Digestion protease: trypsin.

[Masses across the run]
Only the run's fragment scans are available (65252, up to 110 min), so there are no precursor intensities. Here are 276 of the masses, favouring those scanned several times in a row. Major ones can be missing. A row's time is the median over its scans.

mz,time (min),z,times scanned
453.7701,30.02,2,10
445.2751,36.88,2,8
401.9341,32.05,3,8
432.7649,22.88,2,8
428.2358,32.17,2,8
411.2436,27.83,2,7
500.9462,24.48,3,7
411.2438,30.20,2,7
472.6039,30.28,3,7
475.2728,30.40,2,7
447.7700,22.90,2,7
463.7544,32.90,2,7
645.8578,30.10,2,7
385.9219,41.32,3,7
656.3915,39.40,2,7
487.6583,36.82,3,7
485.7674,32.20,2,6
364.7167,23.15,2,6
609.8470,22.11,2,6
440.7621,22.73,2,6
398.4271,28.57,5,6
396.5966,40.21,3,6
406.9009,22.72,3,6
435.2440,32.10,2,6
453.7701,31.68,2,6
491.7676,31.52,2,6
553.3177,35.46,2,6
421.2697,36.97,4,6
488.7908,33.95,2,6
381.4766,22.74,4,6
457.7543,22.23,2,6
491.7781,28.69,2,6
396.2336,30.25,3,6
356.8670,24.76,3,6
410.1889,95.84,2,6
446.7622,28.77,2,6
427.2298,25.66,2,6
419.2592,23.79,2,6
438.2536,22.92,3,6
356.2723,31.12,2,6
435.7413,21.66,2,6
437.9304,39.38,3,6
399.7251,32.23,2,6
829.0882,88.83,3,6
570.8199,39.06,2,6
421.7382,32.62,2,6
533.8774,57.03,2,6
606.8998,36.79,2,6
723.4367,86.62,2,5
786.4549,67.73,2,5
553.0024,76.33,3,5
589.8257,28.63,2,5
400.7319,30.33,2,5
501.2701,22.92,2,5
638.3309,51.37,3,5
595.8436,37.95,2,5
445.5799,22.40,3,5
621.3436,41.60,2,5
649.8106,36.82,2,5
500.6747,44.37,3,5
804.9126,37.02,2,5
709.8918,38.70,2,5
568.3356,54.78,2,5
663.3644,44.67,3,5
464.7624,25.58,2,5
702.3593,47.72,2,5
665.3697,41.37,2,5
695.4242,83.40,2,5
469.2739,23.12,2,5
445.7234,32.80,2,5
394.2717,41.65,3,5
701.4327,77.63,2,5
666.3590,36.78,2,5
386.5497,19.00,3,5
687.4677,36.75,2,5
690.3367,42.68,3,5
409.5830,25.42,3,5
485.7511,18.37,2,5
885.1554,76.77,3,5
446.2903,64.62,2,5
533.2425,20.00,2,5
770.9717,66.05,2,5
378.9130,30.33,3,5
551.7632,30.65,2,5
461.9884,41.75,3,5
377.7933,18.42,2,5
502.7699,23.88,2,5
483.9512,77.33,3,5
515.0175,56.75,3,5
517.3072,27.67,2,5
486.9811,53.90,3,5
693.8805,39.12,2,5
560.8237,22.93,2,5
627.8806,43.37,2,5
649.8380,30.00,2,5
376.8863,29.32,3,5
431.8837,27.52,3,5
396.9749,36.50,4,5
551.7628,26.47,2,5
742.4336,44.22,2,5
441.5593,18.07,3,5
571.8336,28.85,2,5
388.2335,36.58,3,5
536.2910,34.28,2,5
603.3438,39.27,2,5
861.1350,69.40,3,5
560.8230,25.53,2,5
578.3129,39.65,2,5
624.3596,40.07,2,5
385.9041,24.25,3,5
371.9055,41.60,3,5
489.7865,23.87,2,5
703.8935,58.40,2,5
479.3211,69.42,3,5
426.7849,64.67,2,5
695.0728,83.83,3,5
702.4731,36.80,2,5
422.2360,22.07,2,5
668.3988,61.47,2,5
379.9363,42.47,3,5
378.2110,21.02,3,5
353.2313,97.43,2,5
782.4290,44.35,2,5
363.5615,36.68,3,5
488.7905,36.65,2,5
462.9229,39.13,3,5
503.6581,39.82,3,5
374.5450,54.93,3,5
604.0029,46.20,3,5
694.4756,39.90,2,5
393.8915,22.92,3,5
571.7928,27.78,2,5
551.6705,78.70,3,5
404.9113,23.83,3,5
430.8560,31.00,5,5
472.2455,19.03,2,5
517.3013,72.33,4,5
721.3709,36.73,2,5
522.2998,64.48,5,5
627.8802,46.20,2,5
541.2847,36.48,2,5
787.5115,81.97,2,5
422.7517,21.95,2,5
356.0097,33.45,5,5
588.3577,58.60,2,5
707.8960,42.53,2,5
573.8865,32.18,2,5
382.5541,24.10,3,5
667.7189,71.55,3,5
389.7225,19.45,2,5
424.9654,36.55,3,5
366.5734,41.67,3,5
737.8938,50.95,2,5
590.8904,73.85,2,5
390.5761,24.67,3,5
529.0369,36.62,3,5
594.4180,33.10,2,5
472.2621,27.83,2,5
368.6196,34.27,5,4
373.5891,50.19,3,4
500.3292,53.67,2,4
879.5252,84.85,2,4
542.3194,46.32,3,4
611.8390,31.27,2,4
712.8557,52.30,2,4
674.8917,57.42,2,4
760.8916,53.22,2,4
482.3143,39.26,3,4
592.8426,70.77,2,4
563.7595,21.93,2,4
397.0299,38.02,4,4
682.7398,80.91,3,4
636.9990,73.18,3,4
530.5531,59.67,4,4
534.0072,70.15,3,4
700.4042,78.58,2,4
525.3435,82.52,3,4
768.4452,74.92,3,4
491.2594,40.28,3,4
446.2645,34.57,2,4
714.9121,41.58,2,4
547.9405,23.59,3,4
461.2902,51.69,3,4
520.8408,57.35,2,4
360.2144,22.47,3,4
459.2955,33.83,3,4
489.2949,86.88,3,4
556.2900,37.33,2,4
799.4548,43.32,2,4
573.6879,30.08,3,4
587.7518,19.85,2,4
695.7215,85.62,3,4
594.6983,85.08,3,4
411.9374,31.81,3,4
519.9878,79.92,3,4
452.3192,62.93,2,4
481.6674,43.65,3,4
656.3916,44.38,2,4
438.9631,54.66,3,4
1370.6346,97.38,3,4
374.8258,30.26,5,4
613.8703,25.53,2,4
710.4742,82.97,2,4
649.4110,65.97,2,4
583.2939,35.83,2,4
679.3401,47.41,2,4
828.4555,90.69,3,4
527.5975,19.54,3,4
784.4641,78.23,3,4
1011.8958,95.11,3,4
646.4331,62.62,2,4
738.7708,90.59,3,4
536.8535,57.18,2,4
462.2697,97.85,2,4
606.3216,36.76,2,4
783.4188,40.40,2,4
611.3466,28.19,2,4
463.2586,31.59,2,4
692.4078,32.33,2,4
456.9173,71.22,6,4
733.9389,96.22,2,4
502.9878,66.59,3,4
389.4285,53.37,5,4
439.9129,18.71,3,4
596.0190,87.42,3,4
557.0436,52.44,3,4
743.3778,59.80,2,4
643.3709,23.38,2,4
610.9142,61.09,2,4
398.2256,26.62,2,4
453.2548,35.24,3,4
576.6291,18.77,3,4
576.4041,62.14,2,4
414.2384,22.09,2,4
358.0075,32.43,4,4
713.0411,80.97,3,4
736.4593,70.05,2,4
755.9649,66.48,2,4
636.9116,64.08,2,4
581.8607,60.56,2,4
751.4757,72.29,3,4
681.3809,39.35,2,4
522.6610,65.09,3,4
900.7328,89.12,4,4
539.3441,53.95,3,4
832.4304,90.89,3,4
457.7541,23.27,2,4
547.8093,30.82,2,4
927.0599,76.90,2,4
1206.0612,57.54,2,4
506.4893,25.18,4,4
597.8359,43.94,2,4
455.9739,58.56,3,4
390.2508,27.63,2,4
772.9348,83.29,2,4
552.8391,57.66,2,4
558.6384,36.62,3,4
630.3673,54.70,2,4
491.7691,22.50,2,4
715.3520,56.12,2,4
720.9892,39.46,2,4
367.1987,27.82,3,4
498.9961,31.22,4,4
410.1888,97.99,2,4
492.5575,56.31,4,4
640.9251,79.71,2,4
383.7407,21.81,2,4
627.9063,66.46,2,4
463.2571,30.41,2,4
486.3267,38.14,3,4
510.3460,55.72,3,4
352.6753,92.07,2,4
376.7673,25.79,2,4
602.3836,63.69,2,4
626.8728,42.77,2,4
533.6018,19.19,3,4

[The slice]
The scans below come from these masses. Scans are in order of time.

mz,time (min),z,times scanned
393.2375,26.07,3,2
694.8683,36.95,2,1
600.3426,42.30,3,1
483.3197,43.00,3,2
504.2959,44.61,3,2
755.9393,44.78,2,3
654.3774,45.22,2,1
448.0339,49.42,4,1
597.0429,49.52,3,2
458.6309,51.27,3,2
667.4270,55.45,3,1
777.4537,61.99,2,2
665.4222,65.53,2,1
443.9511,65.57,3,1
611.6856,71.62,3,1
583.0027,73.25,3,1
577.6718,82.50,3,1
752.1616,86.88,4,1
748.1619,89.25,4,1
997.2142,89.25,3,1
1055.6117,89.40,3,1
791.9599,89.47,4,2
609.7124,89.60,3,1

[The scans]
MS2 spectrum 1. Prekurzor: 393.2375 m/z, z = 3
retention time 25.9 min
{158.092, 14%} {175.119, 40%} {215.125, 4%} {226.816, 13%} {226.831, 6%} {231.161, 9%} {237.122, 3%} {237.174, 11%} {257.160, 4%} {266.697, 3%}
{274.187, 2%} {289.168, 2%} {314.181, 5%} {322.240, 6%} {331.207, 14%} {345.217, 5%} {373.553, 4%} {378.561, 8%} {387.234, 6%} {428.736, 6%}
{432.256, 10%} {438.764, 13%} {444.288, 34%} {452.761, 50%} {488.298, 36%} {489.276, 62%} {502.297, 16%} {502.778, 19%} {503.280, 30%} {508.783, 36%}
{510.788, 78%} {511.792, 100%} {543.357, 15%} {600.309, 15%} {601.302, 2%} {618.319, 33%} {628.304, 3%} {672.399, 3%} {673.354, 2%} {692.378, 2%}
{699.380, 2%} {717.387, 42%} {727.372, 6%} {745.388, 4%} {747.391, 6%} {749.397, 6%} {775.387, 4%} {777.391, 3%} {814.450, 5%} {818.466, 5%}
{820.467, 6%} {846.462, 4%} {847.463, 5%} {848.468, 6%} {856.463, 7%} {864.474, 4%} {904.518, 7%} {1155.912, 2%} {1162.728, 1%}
Identified fragments: 175.119 = y1+ | 274.187 = y2+ | 331.207 = y3+ | 432.256 = y4+ | 489.276 = y5+ | 618.319 = y6+ | 717.387 = y7+ | 231.161 = b1++ | 345.217 = b3++ | 904.518 = b6+ | 452.761 = b6++ | 502.297 = b7++ | 158.092 = y1-NH3+ | 257.160 = y2-NH3+ | 314.181 = y3-NH3+ | 600.309 = y6-H2O+ | 699.380 = y7-H2O+ | 543.357 = b2-NH3+ | 672.399 = b3-NH3+ | 387.234 = precursor-H2O+++
Proposed peptides:
1) (+304.21)-RVEGTGVR	99%

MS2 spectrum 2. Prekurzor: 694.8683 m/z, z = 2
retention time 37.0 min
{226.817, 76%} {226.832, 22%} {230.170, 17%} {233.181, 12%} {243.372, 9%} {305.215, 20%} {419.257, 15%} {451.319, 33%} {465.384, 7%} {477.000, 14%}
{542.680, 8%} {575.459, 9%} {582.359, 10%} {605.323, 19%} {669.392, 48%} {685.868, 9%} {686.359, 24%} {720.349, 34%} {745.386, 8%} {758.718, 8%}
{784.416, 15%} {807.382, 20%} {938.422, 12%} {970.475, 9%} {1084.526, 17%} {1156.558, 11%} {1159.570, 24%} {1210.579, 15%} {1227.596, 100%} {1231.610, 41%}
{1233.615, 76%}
Identified fragments: 451.319 = y1+ | 582.359 = y2+ | 669.392 = y3+ | 784.416 = y4+ | 970.475 = y6+ | 419.257 = b1+ | 605.323 = b3+ | 720.349 = b4+ | 807.382 = b5+ | 938.422 = b6+ | 685.868 = precursor-H2O++ | 686.359 = precursor-NH3++ | 305.215 = cleaved tag
Proposed peptides:
1) (+304.21)-NGEDSMK(+304.21)	99%

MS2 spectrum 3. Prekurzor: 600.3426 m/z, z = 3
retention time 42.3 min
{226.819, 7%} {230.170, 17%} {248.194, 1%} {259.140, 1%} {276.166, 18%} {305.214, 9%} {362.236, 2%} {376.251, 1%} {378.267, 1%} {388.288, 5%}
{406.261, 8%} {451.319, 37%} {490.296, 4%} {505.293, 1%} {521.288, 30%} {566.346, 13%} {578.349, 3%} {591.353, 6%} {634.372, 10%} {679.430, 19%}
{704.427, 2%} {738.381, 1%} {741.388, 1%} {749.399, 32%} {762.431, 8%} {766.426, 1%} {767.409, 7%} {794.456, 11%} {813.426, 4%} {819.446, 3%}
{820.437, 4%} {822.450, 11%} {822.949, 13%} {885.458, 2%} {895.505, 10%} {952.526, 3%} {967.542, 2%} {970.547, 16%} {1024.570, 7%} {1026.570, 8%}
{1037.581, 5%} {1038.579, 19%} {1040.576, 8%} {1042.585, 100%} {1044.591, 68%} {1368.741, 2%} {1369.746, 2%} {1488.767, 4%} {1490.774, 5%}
Identified fragments: 276.166 = y2+ | 490.296 = y6++ | 376.251 = b1+ | 505.293 = b2+ | 820.437 = b5+ | 762.431 = b9++ | 259.140 = y2-NH3+ | 578.349 = a3+ | 305.214 = cleaved tag
Proposed peptides:
1) (+304.21)-AETVDGK(+304.21)VDTR	90%

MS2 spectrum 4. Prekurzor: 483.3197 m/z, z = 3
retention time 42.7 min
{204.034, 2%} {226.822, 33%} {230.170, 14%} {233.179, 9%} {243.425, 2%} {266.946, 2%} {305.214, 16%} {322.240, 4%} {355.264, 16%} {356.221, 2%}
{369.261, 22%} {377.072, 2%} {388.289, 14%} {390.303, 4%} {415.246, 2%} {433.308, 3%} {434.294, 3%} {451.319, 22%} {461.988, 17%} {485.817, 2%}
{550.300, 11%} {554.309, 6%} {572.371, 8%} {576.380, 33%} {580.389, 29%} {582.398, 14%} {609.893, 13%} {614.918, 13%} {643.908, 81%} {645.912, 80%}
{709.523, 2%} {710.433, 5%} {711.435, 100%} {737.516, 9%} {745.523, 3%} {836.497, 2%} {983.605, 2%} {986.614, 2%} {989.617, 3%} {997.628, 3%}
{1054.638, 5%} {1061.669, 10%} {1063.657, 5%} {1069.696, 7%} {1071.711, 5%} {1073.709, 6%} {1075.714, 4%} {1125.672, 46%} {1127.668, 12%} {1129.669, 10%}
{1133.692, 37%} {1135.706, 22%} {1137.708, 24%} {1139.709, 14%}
Identified fragments: -
Proposed peptides: unknown

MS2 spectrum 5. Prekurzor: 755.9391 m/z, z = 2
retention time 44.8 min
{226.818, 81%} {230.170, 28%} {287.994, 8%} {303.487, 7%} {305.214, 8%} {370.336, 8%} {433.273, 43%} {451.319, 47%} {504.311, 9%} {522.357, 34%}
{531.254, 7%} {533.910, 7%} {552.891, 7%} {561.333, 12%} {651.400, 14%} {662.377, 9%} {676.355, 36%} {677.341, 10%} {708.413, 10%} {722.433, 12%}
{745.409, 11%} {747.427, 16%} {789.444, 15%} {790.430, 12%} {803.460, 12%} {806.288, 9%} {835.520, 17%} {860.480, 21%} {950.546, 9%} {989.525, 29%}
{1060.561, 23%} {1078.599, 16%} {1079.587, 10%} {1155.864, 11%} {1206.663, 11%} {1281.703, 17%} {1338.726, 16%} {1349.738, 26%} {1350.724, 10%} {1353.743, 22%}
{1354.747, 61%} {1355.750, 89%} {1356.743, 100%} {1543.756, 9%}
Identified fragments: 451.319 = y1+ | 522.357 = y2+ | 651.400 = y3+ | 722.433 = y4+ | 835.520 = y5+ | 950.546 = y6+ | 1078.599 = y7+ | 433.273 = b1+ | 561.333 = b2+ | 676.355 = b3+ | 789.444 = b4+ | 860.480 = b5+ | 989.525 = b6+ | 1060.561 = b7+ | 747.427 = precursor-NH3++ | 305.214 = cleaved tag
Proposed peptides:
1) (+304.21)-QQDLAEAK(+304.21)	99%

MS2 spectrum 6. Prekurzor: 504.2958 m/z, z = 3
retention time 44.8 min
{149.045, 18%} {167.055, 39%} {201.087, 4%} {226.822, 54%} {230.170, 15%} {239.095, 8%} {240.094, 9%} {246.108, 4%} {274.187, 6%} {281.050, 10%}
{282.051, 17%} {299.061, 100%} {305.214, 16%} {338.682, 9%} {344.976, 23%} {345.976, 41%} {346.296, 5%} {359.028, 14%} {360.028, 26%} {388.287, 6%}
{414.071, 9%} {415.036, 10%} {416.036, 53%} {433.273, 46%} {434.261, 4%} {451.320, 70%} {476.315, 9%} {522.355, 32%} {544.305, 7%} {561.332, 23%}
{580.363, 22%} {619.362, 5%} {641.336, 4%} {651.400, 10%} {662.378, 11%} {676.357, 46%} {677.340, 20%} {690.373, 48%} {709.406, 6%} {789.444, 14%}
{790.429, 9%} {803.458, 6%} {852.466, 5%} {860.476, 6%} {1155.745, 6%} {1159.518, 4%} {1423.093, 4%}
Same neutral mass as scan 5, in a different charge state and at about the same time. The peaks in common include that scan's b1+, b2+, b3+, b4+, b5+, y1+, y2+ and y3+.
Identified fragments: 451.320 = y1+ | 522.355 = y2+ | 651.400 = y3+ | 433.273 = b1+ | 561.332 = b2+ | 676.357 = b3+ | 789.444 = b4+ | 860.476 = b5+ | 544.305 = b2-NH3+ | 305.214 = cleaved tag
Proposed peptides:
1) (+304.21)-QQDLAEAK(+304.21)	99%

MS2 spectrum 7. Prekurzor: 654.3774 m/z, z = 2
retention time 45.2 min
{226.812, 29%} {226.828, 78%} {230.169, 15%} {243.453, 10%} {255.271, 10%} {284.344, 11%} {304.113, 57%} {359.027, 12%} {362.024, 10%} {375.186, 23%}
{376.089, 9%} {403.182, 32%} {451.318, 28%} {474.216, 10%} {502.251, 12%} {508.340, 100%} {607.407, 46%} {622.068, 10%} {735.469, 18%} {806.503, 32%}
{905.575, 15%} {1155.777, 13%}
Identified fragments: 451.318 = y1+ | 508.340 = y2+ | 607.407 = y3+ | 735.469 = y4+ | 806.503 = y5+ | 905.575 = y6+ | 304.113 = b3+ | 403.182 = b4+ | 502.251 = b5+ | 375.186 = a4+
Proposed peptides:
1) STDVVAQVGK(+304.21)	99%

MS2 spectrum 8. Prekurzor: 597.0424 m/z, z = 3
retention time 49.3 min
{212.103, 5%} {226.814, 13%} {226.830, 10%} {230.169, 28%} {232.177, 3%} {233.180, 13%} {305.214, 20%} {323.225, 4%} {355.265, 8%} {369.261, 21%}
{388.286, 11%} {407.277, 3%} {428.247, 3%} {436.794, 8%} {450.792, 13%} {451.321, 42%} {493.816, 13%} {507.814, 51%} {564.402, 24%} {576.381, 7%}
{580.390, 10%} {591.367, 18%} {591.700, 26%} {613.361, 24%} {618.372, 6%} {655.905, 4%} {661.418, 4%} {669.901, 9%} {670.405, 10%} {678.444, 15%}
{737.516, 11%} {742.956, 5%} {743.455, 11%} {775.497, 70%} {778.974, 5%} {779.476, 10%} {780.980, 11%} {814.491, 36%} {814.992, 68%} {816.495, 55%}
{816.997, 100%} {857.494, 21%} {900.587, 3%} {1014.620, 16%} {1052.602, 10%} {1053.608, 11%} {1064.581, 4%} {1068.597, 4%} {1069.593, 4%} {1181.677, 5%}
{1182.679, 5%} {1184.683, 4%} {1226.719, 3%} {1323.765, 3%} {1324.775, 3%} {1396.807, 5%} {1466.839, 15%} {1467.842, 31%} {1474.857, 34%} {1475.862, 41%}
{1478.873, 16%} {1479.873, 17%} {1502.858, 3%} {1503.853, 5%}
Identified fragments: 451.321 = y1+ | 564.402 = y2+ | 678.444 = y3+ | 775.497 = y4+ | 1052.602 = y6+ | 737.516 = b1+ | 369.261 = b1++ | 450.792 = b2++ | 1014.620 = b3+ | 507.814 = b3++ | 613.361 = b5++ | 669.901 = b6++ | 661.418 = y3-NH3+ | 591.367 = precursor-NH3+++ | 305.214 = cleaved tag | 591.700 = precursor-NH3+++ isotope | 670.405 = b6++ isotope | 1053.608 = y6+ isotope
Proposed peptides:
1) (+304.21)-K(+304.21)YNPNLK(+304.21)	99%

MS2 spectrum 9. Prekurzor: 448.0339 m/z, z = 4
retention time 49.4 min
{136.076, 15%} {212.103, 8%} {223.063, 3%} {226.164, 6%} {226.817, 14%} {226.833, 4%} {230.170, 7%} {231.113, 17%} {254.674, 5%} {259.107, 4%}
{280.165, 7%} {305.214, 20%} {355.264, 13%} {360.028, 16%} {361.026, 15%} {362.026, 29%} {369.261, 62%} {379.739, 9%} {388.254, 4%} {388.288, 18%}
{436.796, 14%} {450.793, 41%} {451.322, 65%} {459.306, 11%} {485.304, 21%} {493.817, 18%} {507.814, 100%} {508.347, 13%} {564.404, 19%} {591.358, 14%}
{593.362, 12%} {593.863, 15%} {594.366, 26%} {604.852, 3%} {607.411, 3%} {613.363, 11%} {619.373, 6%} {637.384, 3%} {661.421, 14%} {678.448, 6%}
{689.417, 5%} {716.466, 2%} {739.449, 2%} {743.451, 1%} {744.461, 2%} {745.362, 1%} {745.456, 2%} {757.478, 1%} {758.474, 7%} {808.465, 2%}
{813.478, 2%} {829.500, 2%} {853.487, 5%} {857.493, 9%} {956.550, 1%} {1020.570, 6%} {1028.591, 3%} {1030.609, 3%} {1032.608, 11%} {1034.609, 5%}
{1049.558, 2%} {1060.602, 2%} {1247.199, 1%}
Same neutral mass as scan 8, in a different charge state and at about the same time. The peaks in common include that scan's b1++, b2++, b3++, b5++, y1+, y2+ and y3+.
Identified fragments: 451.322 = y1+ | 226.164 = y1++ | 564.404 = y2+ | 678.448 = y3+ | 388.254 = y4++ | 369.261 = b1++ | 450.793 = b2++ | 507.814 = b3++ | 613.363 = b5++ | 661.421 = y3-NH3+ | 758.474 = y4-NH3+ | 379.739 = y4-NH3++ | 604.852 = b5-NH3++ | 212.103 = internal NP | 136.076 = imm. Y | 305.214 = cleaved tag
Proposed peptides:
1) (+304.21)-K(+304.21)YNPNLK(+304.21)	99%

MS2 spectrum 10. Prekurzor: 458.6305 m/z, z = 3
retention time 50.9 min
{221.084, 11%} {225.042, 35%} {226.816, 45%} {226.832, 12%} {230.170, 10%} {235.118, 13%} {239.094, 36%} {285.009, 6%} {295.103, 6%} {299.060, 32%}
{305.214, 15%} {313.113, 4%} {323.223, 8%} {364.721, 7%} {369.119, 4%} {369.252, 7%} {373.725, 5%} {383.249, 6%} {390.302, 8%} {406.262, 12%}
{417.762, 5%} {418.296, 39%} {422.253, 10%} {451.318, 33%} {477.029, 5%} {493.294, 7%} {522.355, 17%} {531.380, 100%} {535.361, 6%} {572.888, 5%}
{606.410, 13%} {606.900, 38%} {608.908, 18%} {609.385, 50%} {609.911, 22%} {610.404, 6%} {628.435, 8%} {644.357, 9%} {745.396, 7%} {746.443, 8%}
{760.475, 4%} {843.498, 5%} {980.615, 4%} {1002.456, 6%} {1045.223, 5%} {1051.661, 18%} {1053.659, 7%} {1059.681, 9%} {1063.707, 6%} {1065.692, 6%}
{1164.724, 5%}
Identified fragments: 451.318 = y1+ | 522.355 = y2+ | 609.385 = y3+ | 746.443 = y4+ | 373.725 = y4++ | 843.498 = y5+ | 422.253 = y5++ | 418.296 = b1+ | 531.380 = b2+ | 628.435 = b3+ | 383.249 = b4++ | 364.721 = y4-H2O++ | 417.762 = b5-H2O++ | 390.302 = a1+ | 305.214 = cleaved tag
Proposed peptides:
1) (+304.21)-LLPHSAK(+304.21)	99%

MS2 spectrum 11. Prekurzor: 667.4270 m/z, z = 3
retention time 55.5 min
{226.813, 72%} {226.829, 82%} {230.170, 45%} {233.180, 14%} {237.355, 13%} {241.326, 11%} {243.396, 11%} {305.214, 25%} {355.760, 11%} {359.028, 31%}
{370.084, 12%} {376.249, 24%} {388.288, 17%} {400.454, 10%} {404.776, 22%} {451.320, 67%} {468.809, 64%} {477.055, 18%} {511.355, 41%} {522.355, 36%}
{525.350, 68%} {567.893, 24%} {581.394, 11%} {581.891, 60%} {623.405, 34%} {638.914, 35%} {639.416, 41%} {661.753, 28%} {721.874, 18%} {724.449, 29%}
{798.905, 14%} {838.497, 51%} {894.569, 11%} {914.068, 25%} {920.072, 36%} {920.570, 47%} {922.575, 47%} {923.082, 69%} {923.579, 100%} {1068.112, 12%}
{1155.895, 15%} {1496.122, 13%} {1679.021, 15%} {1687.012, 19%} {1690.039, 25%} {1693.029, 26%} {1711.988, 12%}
Identified fragments: 451.320 = y1+ | 522.355 = y2+ | 623.405 = y3+ | 724.449 = y4+ | 838.497 = y5+ | 376.249 = b1+ | 404.776 = b2++ | 468.809 = b3++ | 525.350 = b4++ | 581.891 = b5++ | 638.914 = b6++ | 661.753 = precursor-NH3+++ | 305.214 = cleaved tag | 639.416 = b6++ isotope
Proposed peptides:
1) (+304.21)-AK(+304.21)QLINTTAK(+304.21)	99%

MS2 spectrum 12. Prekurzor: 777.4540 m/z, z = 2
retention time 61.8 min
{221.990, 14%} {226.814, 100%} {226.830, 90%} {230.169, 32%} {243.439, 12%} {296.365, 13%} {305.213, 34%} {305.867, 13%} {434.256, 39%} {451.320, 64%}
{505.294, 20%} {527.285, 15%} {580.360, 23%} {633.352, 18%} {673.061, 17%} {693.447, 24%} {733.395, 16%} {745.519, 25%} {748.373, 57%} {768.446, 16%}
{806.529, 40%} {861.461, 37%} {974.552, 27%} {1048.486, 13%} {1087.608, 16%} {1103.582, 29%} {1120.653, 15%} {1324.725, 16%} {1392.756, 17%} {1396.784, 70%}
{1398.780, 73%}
Identified fragments: 451.320 = y1+ | 580.360 = y2+ | 693.447 = y3+ | 806.529 = y4+ | 1120.653 = y7+ | 434.256 = b1+ | 505.294 = b2+ | 633.352 = b3+ | 748.373 = b4+ | 861.461 = b5+ | 974.552 = b6+ | 1103.582 = b7+ | 768.446 = precursor-H2O++ | 305.213 = cleaved tag
Proposed peptides:
1) (+304.21)-EAQDLLEK(+304.21)	99%

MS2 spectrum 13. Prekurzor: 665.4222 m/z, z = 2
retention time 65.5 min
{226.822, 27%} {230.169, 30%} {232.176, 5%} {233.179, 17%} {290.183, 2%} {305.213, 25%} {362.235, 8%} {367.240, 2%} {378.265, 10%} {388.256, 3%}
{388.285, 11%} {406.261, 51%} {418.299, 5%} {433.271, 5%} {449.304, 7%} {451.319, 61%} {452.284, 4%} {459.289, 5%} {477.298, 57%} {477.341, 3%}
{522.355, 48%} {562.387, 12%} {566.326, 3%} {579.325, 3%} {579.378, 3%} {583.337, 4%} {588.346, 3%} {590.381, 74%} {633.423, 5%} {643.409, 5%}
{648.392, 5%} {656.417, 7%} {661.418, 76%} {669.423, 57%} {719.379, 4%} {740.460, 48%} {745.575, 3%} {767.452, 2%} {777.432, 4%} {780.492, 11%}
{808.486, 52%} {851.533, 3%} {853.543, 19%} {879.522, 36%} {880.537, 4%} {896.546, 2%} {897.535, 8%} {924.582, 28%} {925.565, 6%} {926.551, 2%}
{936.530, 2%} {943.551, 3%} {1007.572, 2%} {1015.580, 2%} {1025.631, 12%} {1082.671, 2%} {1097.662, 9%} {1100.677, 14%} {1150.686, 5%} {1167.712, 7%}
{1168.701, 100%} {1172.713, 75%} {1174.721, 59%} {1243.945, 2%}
Identified fragments: 451.319 = y1+ | 522.355 = y2+ | 669.423 = y3+ | 740.460 = y4+ | 853.543 = y5+ | 924.582 = y6+ | 406.261 = b1+ | 477.298 = b2+ | 590.381 = b3+ | 661.418 = b4+ | 808.486 = b5+ | 879.522 = b6+ | 459.289 = b2-H2O+ | 643.409 = b4-H2O+ | 378.265 = a1+ | 449.304 = a2+ | 562.387 = a3+ | 633.423 = a4+ | 780.492 = a5+ | 851.533 = a6+ | 656.417 = precursor-H2O++ | 305.213 = cleaved tag
Proposed peptides:
1) (+304.21)-TALAFAK(+304.21)	99%

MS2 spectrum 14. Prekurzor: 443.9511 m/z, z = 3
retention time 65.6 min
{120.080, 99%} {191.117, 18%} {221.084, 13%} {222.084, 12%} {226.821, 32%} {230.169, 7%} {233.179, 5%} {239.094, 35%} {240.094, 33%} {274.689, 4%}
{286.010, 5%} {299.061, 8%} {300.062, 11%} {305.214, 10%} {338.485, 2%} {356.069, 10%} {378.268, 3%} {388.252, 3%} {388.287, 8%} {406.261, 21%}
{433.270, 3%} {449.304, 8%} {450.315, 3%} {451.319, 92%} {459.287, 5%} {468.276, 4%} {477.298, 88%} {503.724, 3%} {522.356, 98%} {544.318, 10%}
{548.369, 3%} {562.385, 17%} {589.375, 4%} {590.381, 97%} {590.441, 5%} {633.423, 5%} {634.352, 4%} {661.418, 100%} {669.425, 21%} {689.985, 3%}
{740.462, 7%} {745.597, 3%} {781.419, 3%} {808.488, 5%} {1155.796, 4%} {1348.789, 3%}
Same neutral mass as scan 13, at another charge and at about the same time. The peaks in common include that scan's b2+, b3+, b4+, b5+, y1+, y2+, y3+ and y4+.
Identified fragments: 451.319 = y1+ | 522.356 = y2+ | 669.425 = y3+ | 740.462 = y4+ | 406.261 = b1+ | 477.298 = b2+ | 590.381 = b3+ | 661.418 = b4+ | 808.488 = b5+ | 459.287 = b2-H2O+ | 378.268 = a1+ | 449.304 = a2+ | 562.385 = a3+ | 633.423 = a4+ | 120.080 = imm. F | 305.214 = cleaved tag
Proposed peptides:
1) (+304.21)-TALAFAK(+304.21)	99%

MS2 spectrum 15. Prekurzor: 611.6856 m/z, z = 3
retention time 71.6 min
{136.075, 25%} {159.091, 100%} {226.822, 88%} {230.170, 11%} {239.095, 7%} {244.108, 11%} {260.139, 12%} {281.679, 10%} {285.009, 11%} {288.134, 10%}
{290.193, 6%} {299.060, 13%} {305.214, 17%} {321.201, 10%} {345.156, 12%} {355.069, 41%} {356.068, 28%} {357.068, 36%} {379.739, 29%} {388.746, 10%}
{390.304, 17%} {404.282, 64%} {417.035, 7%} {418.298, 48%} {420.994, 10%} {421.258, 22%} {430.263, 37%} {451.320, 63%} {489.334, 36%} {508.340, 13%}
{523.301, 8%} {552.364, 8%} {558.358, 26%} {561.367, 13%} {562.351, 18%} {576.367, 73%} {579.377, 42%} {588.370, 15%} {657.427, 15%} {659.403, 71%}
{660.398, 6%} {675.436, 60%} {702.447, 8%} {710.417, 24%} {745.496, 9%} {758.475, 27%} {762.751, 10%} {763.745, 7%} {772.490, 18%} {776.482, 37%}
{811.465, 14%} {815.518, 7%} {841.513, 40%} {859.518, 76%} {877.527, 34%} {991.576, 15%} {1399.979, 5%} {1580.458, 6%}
Identified fragments: 451.320 = y1+ | 579.377 = y2+ | 290.193 = y2++ | 710.417 = y3+ | 811.465 = y4+ | 404.282 = b1+ | 588.370 = b3+ | 659.403 = b4+ | 772.490 = b5+ | 859.518 = b6+ | 561.367 = y2-H2O+ | 562.351 = y2-NH3+ | 281.679 = y2-NH3++ | 841.513 = b6-H2O+ | 136.075 = imm. Y | 305.214 = cleaved tag
Proposed peptides:
1) (+304.21)-VPSALSYTMQK(+304.21)	99%

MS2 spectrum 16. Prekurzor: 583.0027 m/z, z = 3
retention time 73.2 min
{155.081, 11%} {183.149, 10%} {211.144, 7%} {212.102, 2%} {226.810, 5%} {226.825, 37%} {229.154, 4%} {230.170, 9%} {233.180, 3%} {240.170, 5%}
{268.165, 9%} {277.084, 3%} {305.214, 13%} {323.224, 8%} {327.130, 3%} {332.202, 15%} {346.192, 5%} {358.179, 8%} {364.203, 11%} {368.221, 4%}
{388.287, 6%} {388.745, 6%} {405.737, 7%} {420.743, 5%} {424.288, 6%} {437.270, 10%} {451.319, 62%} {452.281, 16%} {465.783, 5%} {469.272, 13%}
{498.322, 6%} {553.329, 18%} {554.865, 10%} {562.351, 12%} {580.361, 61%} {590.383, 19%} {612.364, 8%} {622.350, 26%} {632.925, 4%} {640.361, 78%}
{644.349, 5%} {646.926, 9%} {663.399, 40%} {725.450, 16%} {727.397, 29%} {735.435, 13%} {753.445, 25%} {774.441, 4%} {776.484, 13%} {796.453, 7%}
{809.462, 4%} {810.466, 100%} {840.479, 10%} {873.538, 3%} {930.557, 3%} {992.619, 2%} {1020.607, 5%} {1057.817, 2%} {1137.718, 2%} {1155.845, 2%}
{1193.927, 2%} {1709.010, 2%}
Identified fragments: 451.319 = y1+ | 580.361 = y2+ | 727.397 = y3+ | 364.203 = y3++ | 840.479 = y4+ | 420.743 = y4++ | 469.272 = y5++ | 452.281 = b1+ | 553.329 = b2+ | 640.361 = b3+ | 753.445 = b4+ | 810.466 = b5+ | 1020.607 = b7+ | 562.351 = y2-H2O+ | 663.399 = y3-CH4SO+ | 332.202 = y3-CH4SO++ | 776.484 = y4-CH4SO+ | 388.745 = y4-CH4SO++ | 873.538 = y5-CH4SO+ | 437.270 = y5-CH4SO++ | 930.557 = y6-CH4SO+ | 622.350 = b3-H2O+ | 735.435 = b4-H2O+ | 424.288 = a1+ | 612.364 = a3+ | 725.450 = a4+ | 155.081 = internal GP | 183.149 = internal PL-CO | 211.144 = internal PL | 268.165 = internal IGP | 277.084 = internal M(+15.99)E | 358.179 = internal PLM(+15.99) | 305.214 = cleaved tag
Proposed peptides:
1) (+304.21)-FTSIGPLM(+15.99)EK(+304.21)	99%

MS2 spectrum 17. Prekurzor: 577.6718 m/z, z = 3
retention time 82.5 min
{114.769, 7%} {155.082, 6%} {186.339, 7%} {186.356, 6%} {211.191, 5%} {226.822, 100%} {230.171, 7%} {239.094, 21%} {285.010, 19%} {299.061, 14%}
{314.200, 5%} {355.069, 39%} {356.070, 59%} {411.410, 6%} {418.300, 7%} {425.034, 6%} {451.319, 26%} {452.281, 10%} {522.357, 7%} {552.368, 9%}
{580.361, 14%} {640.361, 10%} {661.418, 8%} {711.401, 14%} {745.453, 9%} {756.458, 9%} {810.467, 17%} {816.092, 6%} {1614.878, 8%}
Against scan 16, the neutral mass is about 15.99 Da lighter. Shared peaks include scan 16's b1+, b3+, b5+, y1+ and y2+. Shifted by that mass: scan 16's y3+ to 711.401.
Identified fragments: 451.319 = y1+ | 580.361 = y2+ | 711.401 = y3+ | 452.281 = b1+ | 640.361 = b3+ | 810.467 = b5+
Proposed peptides:
1) (+304.21)-FTSIGPLMEK(+304.21)	99%

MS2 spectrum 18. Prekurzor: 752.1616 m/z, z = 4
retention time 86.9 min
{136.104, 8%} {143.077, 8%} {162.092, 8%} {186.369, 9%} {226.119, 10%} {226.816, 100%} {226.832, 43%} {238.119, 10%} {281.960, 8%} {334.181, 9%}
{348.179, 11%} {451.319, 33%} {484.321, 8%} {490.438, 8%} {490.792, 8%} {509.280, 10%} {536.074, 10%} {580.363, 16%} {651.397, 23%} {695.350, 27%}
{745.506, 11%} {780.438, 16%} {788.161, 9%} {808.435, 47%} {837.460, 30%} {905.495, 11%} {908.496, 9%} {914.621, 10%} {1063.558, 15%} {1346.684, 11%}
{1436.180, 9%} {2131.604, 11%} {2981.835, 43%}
Identified fragments: 451.319 = y1+ | 580.363 = y2+ | 651.397 = y3+ | 780.438 = y4+ | 837.460 = y5+ | 908.496 = y6+ | 509.280 = b2+ | 695.350 = b3+ | 808.435 = b4+ | 905.495 = b5+ | 1063.558 = b7+
Proposed peptides:
1) (+304.21)-M(+15.99)GWLPSAPQLGTNPLTIAGEAEK(+304.21)	99%

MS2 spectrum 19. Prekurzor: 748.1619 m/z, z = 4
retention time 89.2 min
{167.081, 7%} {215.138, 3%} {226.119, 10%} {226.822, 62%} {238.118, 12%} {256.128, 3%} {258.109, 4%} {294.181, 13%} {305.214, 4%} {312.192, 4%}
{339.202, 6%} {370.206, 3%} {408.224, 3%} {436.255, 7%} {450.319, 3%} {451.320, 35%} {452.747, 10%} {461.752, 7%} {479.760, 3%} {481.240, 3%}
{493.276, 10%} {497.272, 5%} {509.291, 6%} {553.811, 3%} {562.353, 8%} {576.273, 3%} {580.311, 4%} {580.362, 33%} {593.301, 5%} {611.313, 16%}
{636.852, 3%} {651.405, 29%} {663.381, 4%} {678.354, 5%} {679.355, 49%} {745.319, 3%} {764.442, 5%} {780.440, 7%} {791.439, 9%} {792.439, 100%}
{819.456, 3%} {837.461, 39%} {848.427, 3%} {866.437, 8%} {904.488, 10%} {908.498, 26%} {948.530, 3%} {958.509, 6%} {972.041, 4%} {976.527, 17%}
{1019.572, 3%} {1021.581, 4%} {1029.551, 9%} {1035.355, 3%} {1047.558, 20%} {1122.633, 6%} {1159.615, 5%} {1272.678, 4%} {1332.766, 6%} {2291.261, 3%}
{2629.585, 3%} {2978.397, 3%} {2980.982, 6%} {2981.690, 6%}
Compared with scan 18, this peptide measures about 16.00 Da lighter. The peaks in common include scan 18's y1+, y2+, y3+, y4+, y5+ and y6+. Moved by the same mass: scan 18's b2+ to 493.276, b3+ to 679.355, b4+ to 792.439, b7+ to 1047.558.
Identified fragments: 451.320 = y1+ | 580.362 = y2+ | 651.405 = y3+ | 780.440 = y4+ | 837.461 = y5+ | 908.498 = y6+ | 1021.581 = y7+ | 1122.633 = y8+ | 1332.766 = y10+ | 972.041 = y16++ | 436.255 = b1+ | 493.276 = b2+ | 679.355 = b3+ | 792.439 = b4+ | 976.527 = b6+ | 1047.558 = b7+ | 1272.678 = b9+ | 562.353 = y2-H2O+ | 819.456 = y5-H2O+ | 958.509 = b6-H2O+ | 1029.551 = b7-H2O+ | 764.442 = a4+ | 948.530 = a6+ | 1019.572 = a7+ | 215.138 = internal LT | 226.119 = internal PQ | 238.118 = internal PSA-H2O | 256.128 = internal PSA | 258.109 = internal AGE | 294.181 = internal PLT-H2O | 312.192 = internal PLT | 339.202 = internal PQL | 481.240 = internal PSAPQ | 497.272 = internal PQLGT | 611.313 = internal PQLGTN | 305.214 = cleaved tag
Proposed peptides:
1) (+304.21)-MGWLPSAPQLGTNPLTIAGEAEK(+304.21)	99%

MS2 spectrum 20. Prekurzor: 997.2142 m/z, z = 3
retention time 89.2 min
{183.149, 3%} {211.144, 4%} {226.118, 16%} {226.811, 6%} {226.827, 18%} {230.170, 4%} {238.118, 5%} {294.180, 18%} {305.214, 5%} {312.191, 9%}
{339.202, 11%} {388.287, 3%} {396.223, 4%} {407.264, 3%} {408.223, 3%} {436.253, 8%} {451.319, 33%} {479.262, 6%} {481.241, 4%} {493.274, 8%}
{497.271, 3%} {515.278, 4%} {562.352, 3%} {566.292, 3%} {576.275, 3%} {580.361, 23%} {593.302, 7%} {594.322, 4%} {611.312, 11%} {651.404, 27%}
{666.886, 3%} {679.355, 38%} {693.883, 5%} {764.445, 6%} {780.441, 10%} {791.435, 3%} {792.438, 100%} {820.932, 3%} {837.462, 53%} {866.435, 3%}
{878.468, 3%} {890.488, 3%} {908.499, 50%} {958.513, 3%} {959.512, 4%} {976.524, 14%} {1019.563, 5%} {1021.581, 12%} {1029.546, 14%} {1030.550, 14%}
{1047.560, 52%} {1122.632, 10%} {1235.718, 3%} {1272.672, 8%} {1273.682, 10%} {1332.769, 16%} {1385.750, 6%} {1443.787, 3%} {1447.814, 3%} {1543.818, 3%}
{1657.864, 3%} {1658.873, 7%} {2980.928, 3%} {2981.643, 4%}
Same neutral mass as scan 19, in a different charge state and at about the same time. Shared peaks include that scan's y2+, y3+, y4+, y5+, y6+, y7+, y8+ and y10+.
Identified fragments: 451.319 = y1+ | 580.361 = y2+ | 651.404 = y3+ | 780.441 = y4+ | 837.462 = y5+ | 908.499 = y6+ | 1021.581 = y7+ | 1122.632 = y8+ | 1235.718 = y9+ | 1332.769 = y10+ | 666.886 = y10++ | 436.253 = b1+ | 493.274 = b2+ | 679.355 = b3+ | 792.438 = b4+ | 976.524 = b6+ | 1047.560 = b7+ | 1272.672 = b9+ | 1385.750 = b10+ | 1543.818 = b12+ | 1657.864 = b13+ | 562.352 = y2-H2O+ | 890.488 = y6-H2O+ | 958.513 = b6-H2O+ | 1029.546 = b7-H2O+ | 764.445 = a4+ | 1019.563 = a7+ | 183.149 = internal LP-CO | 211.144 = internal LP | 226.118 = internal PQ | 294.180 = internal PLT-H2O | 312.191 = internal PLT | 339.202 = internal PQL | 396.223 = internal PQLG | 481.241 = internal PSAPQ | 497.271 = internal PQLGT | 594.322 = internal PSAPQL | 611.312 = internal PQLGTN | 305.214 = cleaved tag | 1030.550 = b7-H2O+ isotope | 1273.682 = b9+ isotope
Proposed peptides:
1) (+304.21)-MGWLPSAPQLGTNPLTIAGEAEK(+304.21)	99%

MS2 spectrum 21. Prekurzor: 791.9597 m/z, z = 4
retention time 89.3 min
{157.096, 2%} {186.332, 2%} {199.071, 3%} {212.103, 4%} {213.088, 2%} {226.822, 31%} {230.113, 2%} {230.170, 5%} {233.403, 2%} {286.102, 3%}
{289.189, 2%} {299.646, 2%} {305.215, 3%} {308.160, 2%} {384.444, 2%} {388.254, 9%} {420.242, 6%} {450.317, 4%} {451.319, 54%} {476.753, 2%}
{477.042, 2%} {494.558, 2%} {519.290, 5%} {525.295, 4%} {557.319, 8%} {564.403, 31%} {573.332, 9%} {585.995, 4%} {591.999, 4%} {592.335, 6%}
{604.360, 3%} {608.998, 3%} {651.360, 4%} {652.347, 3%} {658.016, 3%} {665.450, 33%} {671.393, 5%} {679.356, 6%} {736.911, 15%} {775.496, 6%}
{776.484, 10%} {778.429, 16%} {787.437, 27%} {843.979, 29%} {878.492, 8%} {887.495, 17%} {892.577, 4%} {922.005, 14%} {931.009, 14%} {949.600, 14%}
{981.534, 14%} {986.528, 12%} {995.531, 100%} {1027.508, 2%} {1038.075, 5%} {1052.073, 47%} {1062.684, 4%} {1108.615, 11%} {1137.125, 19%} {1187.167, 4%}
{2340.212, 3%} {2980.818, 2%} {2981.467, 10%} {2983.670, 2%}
Identified fragments: 451.319 = y1+ | 564.403 = y2+ | 665.450 = y3+ | 892.577 = y5+ | 949.600 = y6+ | 1062.684 = y7+ | 420.242 = b1+ | 604.360 = b3+ | 573.332 = b8++ | 671.393 = b10++ | 736.911 = b11++ | 787.437 = b12++ | 843.979 = b13++ | 887.495 = b14++ | 931.009 = b15++ | 995.531 = b16++ | 1052.073 = b17++ | 1108.615 = b18++ | 1137.125 = b19++ | 775.496 = y4-H2O+ | 776.484 = y4-NH3+ | 388.254 = y4-H2O++ | 778.429 = b12-H2O++ | 878.492 = b14-H2O++ | 922.005 = b15-H2O++ | 986.528 = b16-H2O++ | 157.096 = internal GV | 212.103 = internal QT-H2O | 230.113 = internal QT | 305.215 = cleaved tag
Proposed peptides:
1) (+304.21)-DIANTGLRPVMTLSSEIIGVQTLK(+304.21)	99%

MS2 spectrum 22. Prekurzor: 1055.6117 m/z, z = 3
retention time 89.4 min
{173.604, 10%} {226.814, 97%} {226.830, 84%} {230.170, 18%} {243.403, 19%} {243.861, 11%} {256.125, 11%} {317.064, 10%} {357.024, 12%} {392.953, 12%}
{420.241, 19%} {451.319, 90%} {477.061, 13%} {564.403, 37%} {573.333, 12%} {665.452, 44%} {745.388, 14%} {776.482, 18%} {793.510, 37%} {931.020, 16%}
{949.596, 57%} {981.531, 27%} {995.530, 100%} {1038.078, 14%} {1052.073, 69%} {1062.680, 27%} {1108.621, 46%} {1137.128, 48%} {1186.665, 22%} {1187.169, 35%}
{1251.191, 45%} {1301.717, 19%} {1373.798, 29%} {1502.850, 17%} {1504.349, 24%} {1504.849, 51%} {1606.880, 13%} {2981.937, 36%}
Same neutral mass as scan 21, in a different charge state and at about the same time. Shared peaks include that scan's b17++, b18++, b19++, y1+, y2+, y3+, y6+ and y7+.
Identified fragments: 451.319 = y1+ | 564.403 = y2+ | 665.452 = y3+ | 793.510 = y4+ | 949.596 = y6+ | 1062.680 = y7+ | 420.241 = b1+ | 573.333 = b8++ | 931.020 = b15++ | 995.530 = b16++ | 1052.073 = b17++ | 1108.621 = b18++ | 1137.128 = b19++ | 1186.665 = b20++ | 776.482 = y4-NH3+ | 1187.169 = b20++ isotope
Proposed peptides:
1) (+304.21)-DIANTGLRPVMTLSSEIIGVQTLK(+304.21)	90%

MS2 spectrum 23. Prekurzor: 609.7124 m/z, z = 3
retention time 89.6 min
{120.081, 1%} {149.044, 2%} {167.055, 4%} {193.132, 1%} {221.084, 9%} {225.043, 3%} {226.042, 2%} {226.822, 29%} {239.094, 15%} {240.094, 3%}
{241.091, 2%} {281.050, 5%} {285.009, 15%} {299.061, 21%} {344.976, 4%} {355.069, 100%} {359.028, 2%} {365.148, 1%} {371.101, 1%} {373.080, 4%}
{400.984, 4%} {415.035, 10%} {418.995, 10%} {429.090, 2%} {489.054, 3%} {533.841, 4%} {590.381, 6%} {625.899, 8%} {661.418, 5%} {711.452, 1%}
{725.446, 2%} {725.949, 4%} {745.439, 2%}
Identified fragments: 533.841 = b4++ | 590.381 = b5++ | 625.899 = b6++ | 661.418 = b7++ | 725.446 = b8++ | 120.081 = imm. F | 725.949 = b8++ isotope
Proposed peptides:
1) (+304.21)-SK(+304.21)LELAAQVLF	85%

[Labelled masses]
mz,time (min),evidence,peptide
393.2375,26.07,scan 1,(+304.21)-RVEGTGVR
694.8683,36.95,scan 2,(+304.21)-NGEDSMK(+304.21)
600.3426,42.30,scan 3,(+304.21)-AETVDGK(+304.21)VDTR
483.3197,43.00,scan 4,unassigned
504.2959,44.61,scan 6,(+304.21)-QQDLAEAK(+304.21)
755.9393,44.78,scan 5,(+304.21)-QQDLAEAK(+304.21)
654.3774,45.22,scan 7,STDVVAQVGK(+304.21)
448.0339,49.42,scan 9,(+304.21)-K(+304.21)YNPNLK(+304.21)
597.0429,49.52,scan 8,(+304.21)-K(+304.21)YNPNLK(+304.21)
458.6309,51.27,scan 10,(+304.21)-LLPHSAK(+304.21)
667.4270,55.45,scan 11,(+304.21)-AK(+304.21)QLINTTAK(+304.21)
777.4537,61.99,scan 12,(+304.21)-EAQDLLEK(+304.21)
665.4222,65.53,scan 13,(+304.21)-TALAFAK(+304.21)
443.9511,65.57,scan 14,(+304.21)-TALAFAK(+304.21)
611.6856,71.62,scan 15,(+304.21)-VPSALSYTMQK(+304.21)
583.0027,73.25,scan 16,(+304.21)-FTSIGPLM(+15.99)EK(+304.21)
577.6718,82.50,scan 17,(+304.21)-FTSIGPLMEK(+304.21)
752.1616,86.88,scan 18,(+304.21)-M(+15.99)GWLPSAPQLGTNPLTIAGEAEK(+304.21)
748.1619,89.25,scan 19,(+304.21)-MGWLPSAPQLGTNPLTIAGEAEK(+304.21)
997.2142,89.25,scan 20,(+304.21)-MGWLPSAPQLGTNPLTIAGEAEK(+304.21)
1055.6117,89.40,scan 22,(+304.21)-DIANTGLRPVMTLSSEIIGVQTLK(+304.21)
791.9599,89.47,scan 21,(+304.21)-DIANTGLRPVMTLSSEIIGVQTLK(+304.21)
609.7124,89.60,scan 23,(+304.21)-SK(+304.21)LELAAQVLF